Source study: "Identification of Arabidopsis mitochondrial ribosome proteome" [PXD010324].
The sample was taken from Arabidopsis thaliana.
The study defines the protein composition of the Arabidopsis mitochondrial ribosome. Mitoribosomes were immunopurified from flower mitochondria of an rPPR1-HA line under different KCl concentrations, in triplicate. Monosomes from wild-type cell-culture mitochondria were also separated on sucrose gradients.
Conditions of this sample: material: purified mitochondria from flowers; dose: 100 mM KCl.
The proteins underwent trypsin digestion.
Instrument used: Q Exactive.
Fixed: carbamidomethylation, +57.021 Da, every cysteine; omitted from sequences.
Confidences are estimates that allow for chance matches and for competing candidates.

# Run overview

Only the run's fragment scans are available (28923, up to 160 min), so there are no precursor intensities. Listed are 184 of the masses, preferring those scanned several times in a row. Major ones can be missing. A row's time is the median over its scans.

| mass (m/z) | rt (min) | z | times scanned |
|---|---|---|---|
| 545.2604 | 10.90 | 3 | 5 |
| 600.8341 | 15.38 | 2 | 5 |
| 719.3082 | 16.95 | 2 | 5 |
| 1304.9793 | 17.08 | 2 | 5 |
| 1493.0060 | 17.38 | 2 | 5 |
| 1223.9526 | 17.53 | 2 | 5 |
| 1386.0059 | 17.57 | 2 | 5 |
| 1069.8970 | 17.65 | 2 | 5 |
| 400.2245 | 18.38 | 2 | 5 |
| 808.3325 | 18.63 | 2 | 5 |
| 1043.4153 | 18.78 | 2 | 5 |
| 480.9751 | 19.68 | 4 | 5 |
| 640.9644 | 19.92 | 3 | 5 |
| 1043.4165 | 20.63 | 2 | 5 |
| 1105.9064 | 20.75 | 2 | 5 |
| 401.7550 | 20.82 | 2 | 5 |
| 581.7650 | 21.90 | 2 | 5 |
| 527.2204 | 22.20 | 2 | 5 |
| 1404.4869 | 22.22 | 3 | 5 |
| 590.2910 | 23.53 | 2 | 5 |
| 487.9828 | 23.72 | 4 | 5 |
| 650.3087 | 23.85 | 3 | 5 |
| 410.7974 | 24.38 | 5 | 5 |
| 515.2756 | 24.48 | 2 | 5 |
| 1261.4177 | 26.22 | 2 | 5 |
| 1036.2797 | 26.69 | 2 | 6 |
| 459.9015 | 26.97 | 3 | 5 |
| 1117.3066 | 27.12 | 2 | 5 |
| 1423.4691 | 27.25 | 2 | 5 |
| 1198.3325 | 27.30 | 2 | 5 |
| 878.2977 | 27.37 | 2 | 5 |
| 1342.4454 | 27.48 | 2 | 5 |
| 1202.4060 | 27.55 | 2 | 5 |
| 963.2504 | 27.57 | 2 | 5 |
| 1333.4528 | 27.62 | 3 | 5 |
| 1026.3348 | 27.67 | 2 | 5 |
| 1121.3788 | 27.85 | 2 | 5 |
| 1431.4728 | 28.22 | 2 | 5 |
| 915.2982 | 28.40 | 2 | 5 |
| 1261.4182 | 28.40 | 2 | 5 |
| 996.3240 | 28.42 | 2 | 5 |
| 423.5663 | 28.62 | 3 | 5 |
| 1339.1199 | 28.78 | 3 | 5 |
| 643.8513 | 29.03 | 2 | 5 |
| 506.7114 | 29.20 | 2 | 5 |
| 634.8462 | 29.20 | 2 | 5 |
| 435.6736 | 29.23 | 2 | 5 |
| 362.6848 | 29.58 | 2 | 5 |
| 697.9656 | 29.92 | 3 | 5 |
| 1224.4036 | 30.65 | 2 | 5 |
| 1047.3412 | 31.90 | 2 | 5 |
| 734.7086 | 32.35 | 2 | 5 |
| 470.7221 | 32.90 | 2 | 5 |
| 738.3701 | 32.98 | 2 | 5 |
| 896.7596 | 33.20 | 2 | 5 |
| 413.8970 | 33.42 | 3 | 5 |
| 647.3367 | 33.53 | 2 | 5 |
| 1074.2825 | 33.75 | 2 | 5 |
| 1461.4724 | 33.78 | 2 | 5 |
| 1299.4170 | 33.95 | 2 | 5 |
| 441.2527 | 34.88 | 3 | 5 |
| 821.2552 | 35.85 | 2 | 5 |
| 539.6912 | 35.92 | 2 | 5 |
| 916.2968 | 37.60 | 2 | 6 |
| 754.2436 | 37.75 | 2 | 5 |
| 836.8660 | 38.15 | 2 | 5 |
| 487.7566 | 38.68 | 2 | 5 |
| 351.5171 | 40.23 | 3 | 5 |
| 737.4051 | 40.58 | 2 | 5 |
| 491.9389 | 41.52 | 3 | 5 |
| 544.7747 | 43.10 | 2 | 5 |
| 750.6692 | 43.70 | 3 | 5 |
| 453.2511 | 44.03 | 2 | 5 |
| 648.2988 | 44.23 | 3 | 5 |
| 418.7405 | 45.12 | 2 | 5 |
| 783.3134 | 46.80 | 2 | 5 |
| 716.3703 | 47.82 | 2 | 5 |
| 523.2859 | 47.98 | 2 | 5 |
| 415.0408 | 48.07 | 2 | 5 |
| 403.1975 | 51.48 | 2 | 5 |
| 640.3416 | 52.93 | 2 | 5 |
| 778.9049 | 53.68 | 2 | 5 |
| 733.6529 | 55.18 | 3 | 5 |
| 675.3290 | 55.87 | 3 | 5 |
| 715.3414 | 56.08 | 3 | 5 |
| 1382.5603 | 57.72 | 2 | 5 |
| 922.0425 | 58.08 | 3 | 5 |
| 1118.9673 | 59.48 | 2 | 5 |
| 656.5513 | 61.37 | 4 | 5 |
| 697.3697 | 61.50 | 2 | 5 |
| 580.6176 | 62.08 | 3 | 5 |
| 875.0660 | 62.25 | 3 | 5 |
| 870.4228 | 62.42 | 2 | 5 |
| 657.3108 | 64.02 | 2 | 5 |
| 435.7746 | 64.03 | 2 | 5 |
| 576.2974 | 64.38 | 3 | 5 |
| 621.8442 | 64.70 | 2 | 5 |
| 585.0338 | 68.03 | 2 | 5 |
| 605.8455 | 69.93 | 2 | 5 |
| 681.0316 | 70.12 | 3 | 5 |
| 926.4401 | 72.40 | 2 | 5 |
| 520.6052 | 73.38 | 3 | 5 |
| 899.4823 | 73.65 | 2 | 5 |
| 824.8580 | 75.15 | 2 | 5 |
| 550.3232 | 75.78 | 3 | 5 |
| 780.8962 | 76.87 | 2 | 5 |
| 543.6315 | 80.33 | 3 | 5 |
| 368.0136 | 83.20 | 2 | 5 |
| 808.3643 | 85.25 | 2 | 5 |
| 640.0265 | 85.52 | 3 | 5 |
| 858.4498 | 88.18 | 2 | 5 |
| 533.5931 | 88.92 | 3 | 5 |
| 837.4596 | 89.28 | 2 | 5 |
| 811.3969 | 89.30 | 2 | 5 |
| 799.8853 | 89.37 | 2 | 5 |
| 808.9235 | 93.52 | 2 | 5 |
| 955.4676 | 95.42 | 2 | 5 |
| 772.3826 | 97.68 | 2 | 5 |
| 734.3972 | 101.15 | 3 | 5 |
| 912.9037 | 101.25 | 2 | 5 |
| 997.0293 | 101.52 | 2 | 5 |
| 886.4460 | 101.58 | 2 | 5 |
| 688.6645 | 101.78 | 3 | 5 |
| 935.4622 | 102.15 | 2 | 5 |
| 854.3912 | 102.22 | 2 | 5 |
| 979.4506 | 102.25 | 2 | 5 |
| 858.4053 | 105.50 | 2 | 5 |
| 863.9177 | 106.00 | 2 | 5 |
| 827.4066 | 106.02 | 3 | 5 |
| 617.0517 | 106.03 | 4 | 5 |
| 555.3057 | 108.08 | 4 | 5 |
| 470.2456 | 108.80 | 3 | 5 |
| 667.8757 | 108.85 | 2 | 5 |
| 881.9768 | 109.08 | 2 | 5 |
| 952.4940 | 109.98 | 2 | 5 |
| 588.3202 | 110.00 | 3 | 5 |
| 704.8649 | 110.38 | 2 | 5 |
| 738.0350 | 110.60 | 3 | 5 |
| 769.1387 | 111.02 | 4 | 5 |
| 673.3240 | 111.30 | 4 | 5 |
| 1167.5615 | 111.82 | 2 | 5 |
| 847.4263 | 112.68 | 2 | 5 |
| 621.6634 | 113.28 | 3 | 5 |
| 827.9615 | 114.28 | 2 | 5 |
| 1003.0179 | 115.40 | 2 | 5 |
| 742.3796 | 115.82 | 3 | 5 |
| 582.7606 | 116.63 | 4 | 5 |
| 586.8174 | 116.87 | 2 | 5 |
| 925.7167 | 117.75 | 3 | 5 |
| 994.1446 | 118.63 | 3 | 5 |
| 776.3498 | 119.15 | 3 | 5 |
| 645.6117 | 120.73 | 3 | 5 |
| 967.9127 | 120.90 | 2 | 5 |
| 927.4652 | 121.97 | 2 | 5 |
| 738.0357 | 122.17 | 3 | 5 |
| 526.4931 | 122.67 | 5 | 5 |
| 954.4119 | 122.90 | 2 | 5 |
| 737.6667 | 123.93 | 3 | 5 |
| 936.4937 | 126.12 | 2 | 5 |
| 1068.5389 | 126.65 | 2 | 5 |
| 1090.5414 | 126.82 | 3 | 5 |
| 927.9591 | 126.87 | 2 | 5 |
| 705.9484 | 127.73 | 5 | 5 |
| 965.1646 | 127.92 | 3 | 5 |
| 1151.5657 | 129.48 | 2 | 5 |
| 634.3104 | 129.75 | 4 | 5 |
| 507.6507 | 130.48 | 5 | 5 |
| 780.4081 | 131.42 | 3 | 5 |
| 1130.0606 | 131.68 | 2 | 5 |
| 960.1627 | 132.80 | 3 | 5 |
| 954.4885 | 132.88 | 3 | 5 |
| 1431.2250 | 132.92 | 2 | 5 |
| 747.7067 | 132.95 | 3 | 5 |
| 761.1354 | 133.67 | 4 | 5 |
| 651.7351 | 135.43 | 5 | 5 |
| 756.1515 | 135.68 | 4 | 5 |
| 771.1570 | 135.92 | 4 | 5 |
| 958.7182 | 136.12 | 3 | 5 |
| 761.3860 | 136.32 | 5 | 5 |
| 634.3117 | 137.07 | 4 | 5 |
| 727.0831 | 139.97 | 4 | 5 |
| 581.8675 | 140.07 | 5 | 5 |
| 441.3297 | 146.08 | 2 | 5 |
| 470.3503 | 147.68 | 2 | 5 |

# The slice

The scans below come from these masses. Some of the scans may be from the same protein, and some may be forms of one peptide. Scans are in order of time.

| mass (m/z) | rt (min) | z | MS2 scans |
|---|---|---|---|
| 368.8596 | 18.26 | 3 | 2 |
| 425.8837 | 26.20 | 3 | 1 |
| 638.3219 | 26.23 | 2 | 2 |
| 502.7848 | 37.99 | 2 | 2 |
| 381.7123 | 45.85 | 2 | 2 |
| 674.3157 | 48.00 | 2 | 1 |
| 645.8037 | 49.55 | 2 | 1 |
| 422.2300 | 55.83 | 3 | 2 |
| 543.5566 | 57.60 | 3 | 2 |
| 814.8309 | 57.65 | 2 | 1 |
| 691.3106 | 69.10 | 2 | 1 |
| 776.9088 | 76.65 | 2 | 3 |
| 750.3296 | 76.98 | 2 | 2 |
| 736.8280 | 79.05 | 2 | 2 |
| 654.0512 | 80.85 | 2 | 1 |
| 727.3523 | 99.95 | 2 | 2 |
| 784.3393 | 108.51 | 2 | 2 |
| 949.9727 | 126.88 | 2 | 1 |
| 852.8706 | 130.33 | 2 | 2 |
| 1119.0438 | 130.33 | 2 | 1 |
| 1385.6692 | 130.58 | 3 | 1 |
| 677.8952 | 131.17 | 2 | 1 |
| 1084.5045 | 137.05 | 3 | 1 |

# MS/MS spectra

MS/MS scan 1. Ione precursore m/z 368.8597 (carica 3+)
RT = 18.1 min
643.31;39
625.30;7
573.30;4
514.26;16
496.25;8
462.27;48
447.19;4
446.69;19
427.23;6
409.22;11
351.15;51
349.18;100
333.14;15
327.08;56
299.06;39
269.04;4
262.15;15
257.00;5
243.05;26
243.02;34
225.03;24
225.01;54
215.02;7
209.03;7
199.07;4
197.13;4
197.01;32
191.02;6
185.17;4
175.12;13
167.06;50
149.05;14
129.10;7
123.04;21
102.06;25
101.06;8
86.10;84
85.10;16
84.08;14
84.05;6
Best hit: KGPGSSEISSR
Confidence: 0.99
Matched peaks: y3 = 349.18, imm(L/I) = 86.10, y4 = 462.27, b7 = 643.31, imm(E) = 102.06, b6 = 514.26, y2 = 262.15, imm(K-17) = 84.08, y1 = 175.12, b5-18 = 409.22, b6-18 = 496.25, b7-18 = 625.30, imm(E-18) = 84.05, b5 = 427.23, y5-18 = 573.30

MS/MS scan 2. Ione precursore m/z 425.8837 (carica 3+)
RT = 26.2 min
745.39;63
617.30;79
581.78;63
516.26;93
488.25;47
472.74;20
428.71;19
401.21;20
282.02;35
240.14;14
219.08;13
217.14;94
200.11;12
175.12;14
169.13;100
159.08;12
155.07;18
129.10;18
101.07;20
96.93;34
Best hit: IMSAQKESPER
Confidence: 0.99
Matched peaks: a2 = 217.14, y9^2 = 516.26, y5 = 617.30, y6 = 745.39, y10^2 = 581.78, y4 = 488.25, imm(Q) = 101.07, y8^2 = 472.74, y3 = 401.21, y7-17^2 = 428.71, y1 = 175.12, MS internal = 219.08, AQ internal = 200.11, SA internal = 159.08

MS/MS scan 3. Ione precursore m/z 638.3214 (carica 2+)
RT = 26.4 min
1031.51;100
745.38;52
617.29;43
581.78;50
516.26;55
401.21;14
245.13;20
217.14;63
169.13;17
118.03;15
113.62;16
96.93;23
The same neutral mass as scan 2, at another charge and at about the same time. Shared peaks include that scan's y3, y5, y6, y9^2 and y10^2.
Best hit: IMSAQKESPER
Confidence: 0.99
Matched peaks: y9 = 1031.51, a2 = 217.14, y9^2 = 516.26, y6 = 745.38, y10^2 = 581.78, y5 = 617.29, b2 = 245.13, y3 = 401.21

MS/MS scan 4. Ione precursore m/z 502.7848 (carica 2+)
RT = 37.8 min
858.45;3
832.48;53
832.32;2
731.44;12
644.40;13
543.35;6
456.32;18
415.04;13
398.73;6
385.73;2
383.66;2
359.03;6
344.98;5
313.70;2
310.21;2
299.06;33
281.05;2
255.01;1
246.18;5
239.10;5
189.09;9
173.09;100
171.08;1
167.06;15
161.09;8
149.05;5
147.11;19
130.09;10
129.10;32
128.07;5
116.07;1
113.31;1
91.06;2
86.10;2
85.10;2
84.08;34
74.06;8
Best hit: ATTSVAVDLK
Confidence: 0.70
Matched peaks: b2 = 173.09, y8 = 832.48, imm(K-17) = 84.08, y1-18 = 129.10, y1 = 147.11, y6 = 644.40, y7 = 731.44, y1-17 = 130.09, TS internal = 189.09, TS-28 internal = 161.09, imm(T) = 74.06, b9 = 858.45, y6-18^2 = 313.70, imm(L/I) = 86.10, TS-18 internal = 171.08

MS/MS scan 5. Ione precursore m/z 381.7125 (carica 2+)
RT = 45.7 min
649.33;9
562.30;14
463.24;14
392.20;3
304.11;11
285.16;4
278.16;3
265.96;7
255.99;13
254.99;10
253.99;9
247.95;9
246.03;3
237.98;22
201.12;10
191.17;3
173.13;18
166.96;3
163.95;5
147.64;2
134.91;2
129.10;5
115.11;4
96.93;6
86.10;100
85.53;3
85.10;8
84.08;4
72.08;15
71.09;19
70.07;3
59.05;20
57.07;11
Best hit: LSVANMK
Confidence: 0.99
Matched peaks: imm(L/I) = 86.10, a2 = 173.13, imm(V) = 72.08, y5 = 562.30, y4 = 463.24, b2 = 201.12, y6 = 649.33, y1-18 = 129.10, imm(K-17) = 84.08, VAN internal = 285.16, y3 = 392.20, y2 = 278.16

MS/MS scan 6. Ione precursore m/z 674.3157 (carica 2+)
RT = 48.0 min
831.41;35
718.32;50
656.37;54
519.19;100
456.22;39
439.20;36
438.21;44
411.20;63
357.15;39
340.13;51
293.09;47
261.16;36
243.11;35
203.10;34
Best hit: TTENALKAPECGG
Confidence: 0.90
Matched peaks: y5 = 519.19, y7 = 718.32, y3 = 293.09, y8 = 831.41, b2 = 203.10

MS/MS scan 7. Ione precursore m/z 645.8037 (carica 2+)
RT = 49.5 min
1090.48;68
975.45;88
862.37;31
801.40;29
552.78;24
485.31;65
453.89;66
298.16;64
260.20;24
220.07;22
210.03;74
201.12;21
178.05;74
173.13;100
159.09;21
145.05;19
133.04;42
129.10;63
Best hit: SLCEDSNPQLK
Confidence: 0.90
Matched peaks: a2 = 173.13, y9 = 1090.48, y4 = 485.31, y1-18 = 129.10, imm(C(cam)) = 133.04, y7 = 801.40, y2 = 260.20, b2 = 201.12

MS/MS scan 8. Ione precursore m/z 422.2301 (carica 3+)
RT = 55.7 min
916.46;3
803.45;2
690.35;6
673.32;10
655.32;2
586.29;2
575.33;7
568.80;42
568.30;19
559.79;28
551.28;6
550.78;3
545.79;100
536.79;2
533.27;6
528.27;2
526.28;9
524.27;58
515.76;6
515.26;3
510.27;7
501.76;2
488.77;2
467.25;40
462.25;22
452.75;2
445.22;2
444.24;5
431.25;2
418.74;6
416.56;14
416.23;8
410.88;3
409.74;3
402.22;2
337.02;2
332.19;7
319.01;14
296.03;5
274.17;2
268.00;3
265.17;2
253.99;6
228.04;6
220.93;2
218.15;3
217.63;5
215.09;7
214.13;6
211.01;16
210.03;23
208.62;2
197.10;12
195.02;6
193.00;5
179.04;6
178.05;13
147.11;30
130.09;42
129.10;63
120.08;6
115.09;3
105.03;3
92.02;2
Best hit: GRFTISRDNAK
Confidence: 0.99
Matched peaks: y1-18 = 129.10, b9^2 = 524.27, y1-17 = 130.09, b8^2 = 467.25, y1 = 147.11, b10^2 = 559.79, b4 = 462.25, p-17^3 = 416.56, b2-17 = 197.10, y6-17 = 673.32, y9^2 = 526.28, p-18^3 = 416.23, b5 = 575.33, y3 = 332.19, b9-17^2 = 515.76, y6 = 690.35, imm(F) = 120.08, b2 = 214.13, b10-17^2 = 551.28, b4-18 = 444.24, y2 = 218.15, b10-18^2 = 550.78, b7^2 = 409.74, b9-18^2 = 515.26, b4-17 = 445.22, y8^2 = 452.75, y7^2 = 402.22, y5-17 = 586.29, y7 = 803.45

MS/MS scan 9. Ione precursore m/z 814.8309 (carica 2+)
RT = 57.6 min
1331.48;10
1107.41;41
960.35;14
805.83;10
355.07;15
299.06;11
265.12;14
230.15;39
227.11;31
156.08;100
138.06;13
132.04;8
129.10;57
Best hit: EYTKFCEEEDAAH
Confidence: 0.90
Matched peaks: y1 = 156.08, y9 = 1107.41, TK internal = 230.15, y2 = 227.11, y8 = 960.35, a2 = 265.12, p-18^2 = 805.83

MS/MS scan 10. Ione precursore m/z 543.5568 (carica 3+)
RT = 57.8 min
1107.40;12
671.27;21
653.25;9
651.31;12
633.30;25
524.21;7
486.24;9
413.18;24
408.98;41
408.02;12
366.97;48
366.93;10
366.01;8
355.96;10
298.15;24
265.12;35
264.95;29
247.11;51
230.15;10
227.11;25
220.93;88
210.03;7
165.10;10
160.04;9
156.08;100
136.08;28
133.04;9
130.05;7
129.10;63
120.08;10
The same neutral mass as scan 9, in a different charge state and at about the same time. Shared peaks include scan 9's y1, y2 and y9.
Best hit: EYTKFCEEEDAAH
Confidence: 0.99
Matched peaks: y1 = 156.08, a2 = 265.12, imm(Y) = 136.08, y2 = 227.11, y4 = 413.18, y3 = 298.15, y6 = 671.27, y9 = 1107.40, imm(F) = 120.08, TK internal = 230.15, imm(C(cam)) = 133.04, y6-18 = 653.25, y5-18 = 524.21

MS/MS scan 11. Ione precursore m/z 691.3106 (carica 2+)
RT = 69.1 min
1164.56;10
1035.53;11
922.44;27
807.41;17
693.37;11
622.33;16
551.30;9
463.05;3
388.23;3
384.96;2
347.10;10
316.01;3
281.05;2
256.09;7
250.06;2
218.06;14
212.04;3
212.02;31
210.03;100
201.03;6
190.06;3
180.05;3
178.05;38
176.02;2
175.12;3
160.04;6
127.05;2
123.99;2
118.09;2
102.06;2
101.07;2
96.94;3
Best hit: GCELDNAAYNVR
Confidence: 0.99
Matched peaks: y8 = 922.44, y7 = 807.41, y5 = 622.33, b2 = 218.06, y9 = 1035.53, y6 = 693.37, b3 = 347.10, y10 = 1164.56, y4 = 551.30, y3 = 388.23, y1 = 175.12, a2 = 190.06, imm(E) = 102.06

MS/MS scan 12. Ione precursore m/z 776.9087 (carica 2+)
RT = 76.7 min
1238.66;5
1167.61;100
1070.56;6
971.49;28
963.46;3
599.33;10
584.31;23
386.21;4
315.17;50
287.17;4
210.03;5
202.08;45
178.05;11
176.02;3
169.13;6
Best hit: SNLAPVGSIDSLHSR
Confidence: 0.90
Matched peaks: y11 = 1167.61, b3 = 315.17, b2 = 202.08, y9 = 971.49, y11^2 = 584.31, y5 = 599.33, y10 = 1070.56, y12 = 1238.66, b4 = 386.21, a3 = 287.17

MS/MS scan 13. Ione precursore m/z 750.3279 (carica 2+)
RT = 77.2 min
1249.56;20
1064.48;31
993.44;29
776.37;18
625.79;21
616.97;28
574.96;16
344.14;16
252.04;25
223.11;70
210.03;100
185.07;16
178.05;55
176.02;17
Best hit: SYGQASMFNHAMR
Confidence: 0.85
Matched peaks: a2 = 223.11, y9 = 1064.48, y8 = 993.44, y11 = 1249.56

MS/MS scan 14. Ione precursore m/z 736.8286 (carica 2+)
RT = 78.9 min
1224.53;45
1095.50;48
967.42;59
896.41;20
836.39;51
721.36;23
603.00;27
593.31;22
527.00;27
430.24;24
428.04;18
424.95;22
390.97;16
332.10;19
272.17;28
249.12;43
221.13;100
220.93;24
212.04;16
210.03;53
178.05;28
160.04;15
Best hit: TFEQMDQYGTPR
Confidence: 0.99
Matched peaks: a2 = 221.13, y8 = 967.42, y7 = 836.39, y9 = 1095.50, y10 = 1224.53, b2 = 249.12, y2 = 272.17, y4 = 430.24, y6 = 721.36, y5 = 593.31

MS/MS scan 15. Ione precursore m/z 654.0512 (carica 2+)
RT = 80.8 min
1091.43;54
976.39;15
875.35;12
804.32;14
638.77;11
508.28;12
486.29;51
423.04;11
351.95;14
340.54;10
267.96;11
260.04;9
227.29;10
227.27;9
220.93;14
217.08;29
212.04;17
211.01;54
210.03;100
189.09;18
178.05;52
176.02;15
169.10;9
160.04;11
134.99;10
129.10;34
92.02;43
Best hit: unidentified

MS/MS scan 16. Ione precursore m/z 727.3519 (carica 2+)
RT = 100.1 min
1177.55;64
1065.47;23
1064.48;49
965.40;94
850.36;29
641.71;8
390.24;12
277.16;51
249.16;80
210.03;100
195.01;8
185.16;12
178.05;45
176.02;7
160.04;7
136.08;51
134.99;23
Best hit: YLLVDNDMEVSR
Confidence: 0.90
Matched peaks: y8 = 965.40, a2 = 249.16, y10 = 1177.55, b2 = 277.16, imm(Y) = 136.08, y9 = 1064.48, y7 = 850.36, b3 = 390.24

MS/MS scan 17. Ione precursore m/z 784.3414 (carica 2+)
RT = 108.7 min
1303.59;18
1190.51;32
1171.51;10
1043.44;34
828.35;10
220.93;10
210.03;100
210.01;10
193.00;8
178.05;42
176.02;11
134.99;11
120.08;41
Best hit: FSNRYCSGAFLMD
Confidence: 0.80
Matched peaks: imm(F) = 120.08, b9 = 1043.44, b10 = 1190.51, b11 = 1303.59, b6 = 828.35

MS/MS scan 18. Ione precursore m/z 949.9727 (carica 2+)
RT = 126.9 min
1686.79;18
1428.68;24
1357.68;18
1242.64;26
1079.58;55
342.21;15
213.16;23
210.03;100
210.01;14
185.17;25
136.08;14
Best hit: LVEEADYQSTAELFGVK
Confidence: 0.90
Matched peaks: y10 = 1079.58, y11 = 1242.64, a2 = 185.17, y13 = 1428.68, b2 = 213.16, y15 = 1686.79, y12 = 1357.68, b3 = 342.21, imm(Y) = 136.08

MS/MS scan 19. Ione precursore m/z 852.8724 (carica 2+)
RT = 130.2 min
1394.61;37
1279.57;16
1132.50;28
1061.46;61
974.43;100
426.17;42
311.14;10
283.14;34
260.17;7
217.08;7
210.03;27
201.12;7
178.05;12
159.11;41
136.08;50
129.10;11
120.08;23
Best hit: YFDFASPWEQRSDG
Confidence: 0.90
Matched peaks: y8 = 974.43, y9 = 1061.46, imm(Y) = 136.08, b3 = 426.17, y12 = 1394.61, a2 = 283.14, y10 = 1132.50, imm(F) = 120.08, y11 = 1279.57, b2 = 311.14

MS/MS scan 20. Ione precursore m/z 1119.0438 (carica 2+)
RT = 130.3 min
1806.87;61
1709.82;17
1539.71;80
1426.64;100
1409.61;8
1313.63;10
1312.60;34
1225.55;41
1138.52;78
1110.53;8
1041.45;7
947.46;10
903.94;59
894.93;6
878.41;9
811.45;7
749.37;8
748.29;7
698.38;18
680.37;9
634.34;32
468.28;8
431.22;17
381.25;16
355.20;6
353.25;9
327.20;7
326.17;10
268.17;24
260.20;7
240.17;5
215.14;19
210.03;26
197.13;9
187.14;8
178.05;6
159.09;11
Best hit: LTESPGLINSSPYEDGWMIK
Confidence: 0.99
Matched peaks: y12 = 1426.64, y13 = 1539.71, y9 = 1138.52, y16 = 1806.87, y16^2 = 903.94, y10 = 1225.55, y11 = 1312.60, y5 = 634.34, PGL internal = 268.17, b2 = 215.14, b7 = 698.38, y15 = 1709.82, b4 = 431.22, PGLI internal = 381.25, imm(W) = 159.09, y17^2 = 947.46, b3-18 = 326.17, y7 = 878.41, b7-18 = 680.37, b2-18 = 197.13, p-17^2 = 1110.53, y6 = 749.37, a2 = 187.14, y12-17 = 1409.61, b8 = 811.45, y2 = 260.20, PYEDGW internal = 748.29, y16-18^2 = 894.93, SPGL internal = 355.20

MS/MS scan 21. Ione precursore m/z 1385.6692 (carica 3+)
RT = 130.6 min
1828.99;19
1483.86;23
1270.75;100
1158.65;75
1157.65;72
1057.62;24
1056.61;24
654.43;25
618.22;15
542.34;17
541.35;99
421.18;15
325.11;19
Best hit: SGEIM[+15.9949]CAVETKPSESSVDESSIDETNVVTTSDVLPVVAR isolated at M+1
Confidence: 0.55
Matched peaks: y5 = 541.35, y11 isotope = 1158.65, y11 = 1157.65, y6 = 654.43, y10 isotope = 1057.62, y10 = 1056.61

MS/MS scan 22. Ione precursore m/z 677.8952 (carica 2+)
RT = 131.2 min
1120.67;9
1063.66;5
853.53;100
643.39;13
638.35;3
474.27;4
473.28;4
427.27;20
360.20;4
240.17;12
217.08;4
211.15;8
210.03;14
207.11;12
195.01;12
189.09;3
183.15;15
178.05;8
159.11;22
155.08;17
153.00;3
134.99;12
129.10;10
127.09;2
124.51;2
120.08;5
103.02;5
Best hit: SFGPIPLGLIQGR
Confidence: 0.99
Matched peaks: y8 = 853.53, y8^2 = 427.27, GP internal = 155.08, PI-28 internal = 183.15, y6 = 643.39, a2 = 207.11, y11 = 1120.67, PI internal = 211.15, y10 = 1063.66, imm(F) = 120.08, y3 = 360.20, y4 = 473.28, GP-28 internal = 127.09

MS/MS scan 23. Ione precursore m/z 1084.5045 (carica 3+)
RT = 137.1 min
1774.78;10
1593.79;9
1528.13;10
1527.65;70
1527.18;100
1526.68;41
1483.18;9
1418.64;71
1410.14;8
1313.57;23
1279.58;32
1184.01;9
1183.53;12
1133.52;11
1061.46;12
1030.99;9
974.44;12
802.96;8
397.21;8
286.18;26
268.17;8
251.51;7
Best hit: VVSEPIEMTQEFRYFDFASPWEQRSDG isolated at M+1
Confidence: 0.90
Matched peaks: y25^2 isotope = 1527.18, y23^2 = 1418.64, y25^2 = 1526.68, y11 = 1279.58, b3 = 286.18, y21^2 = 1313.57, y8 = 974.44, y19^2 = 1183.53, y9 = 1061.46, y24^2 = 1483.18, y23-17^2 = 1410.14, b4-18 = 397.21, b3-18 = 268.17

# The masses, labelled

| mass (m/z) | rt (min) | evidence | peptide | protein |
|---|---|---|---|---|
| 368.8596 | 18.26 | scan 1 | KGPGSSEISSR | CCZ1A |
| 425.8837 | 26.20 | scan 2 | IMSAQKESPER | At4g36680 |
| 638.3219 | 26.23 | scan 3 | IMSAQKESPER | At4g36680 |
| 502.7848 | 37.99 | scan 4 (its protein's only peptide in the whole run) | ATTSVAVDLK (uncertain) | K Homology domain-containing protein (A0A384KSP6), if the peptide is right (rests on one peptide) |
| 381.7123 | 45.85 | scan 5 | LSVANMK | Eukaryotic translation initiation factor 3 subunit J (A0A654G5P2) |
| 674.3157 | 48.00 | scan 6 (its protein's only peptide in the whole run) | TTENALKAPECGG | F13M7.2 (rests on one peptide) |
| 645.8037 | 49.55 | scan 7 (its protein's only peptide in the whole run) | SLCEDSNPQLK | At4g28010 (rests on one peptide) |
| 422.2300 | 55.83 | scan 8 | GRFTISRDNAK | - |
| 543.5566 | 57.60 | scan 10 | EYTKFCEEEDAAH | GDH3 (or a close relative) |
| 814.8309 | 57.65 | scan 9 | EYTKFCEEEDAAH | GDH3 (or a close relative) |
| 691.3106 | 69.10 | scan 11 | GCELDNAAYNVR | At4g36680 |
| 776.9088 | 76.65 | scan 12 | SNLAPVGSIDSLHSR | CCZ1A |
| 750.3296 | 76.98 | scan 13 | SYGQASMFNHAMR | At4g36680 |
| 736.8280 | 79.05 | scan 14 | TFEQMDQYGTPR | At4g36680 |
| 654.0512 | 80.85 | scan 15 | not assigned | - |
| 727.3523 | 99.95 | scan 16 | YLLVDNDMEVSR | CCZ1B |
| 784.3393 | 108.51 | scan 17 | FSNRYCSGAFLMD (uncertain) | CCZ1A, if the peptide is right |
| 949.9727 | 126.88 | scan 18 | LVEEADYQSTAELFGVK | Eukaryotic translation initiation factor 3 subunit J (A0A654G5P2) |
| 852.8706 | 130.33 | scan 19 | YFDFASPWEQRSDG | NAD9 |
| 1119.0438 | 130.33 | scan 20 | LTESPGLINSSPYEDGWMIK | GDH3 (or a close relative) |
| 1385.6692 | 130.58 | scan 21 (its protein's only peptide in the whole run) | SGEIM[+15.9949]CAVETKPSESSVDESSIDETNVVTTSDVLPVVAR isolated at M+1 (uncertain) | Uncharacterized protein (A0A178UIN7), if the peptide is right (rests on one peptide) |
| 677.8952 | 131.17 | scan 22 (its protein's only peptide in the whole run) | SFGPIPLGLIQGR | MZB10.1 (rests on one peptide) |
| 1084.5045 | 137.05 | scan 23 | VVSEPIEMTQEFRYFDFASPWEQRSDG isolated at M+1 | NAD9 |

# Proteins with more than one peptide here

- Scans 1 and 12: 2 peptides of Vacuolar fusion protein CCZ1 homolog A (CCZ1A, F4I2S4). These scans cover residues 264-289 of its 515 residues. Scan 17 may belong here too.
- Scans 2, 3, 11, 13 and 14: 4 peptides of Small ribosomal subunit protein mL103 (rPPR7) (At4g36680, Q9M065). These scans cover residues 111-135 and 239-261 of its 412 residues.
- Scans 5 and 18: 2 peptides of Eukaryotic translation initiation factor 3 subunit J (AN1_LOCUS23888, A0A654G5P2). These scans cover residues 95-111 and 158-164 of its 225 residues.
- Scans 9, 10 and 20: 2 peptides of Glycine cleavage system H protein 3, mitochondrial (GDH3, Q9LQL0). These scans cover residues 118-137 and 154-166 of its 166 residues. Each could also come from a close relative.
- Scans 19 and 23: 2 peptides of NADH dehydrogenase [ubiquinone] iron-sulfur protein 3 (NAD9, Q95748). These scans cover residues 164-190 of its 190 residues.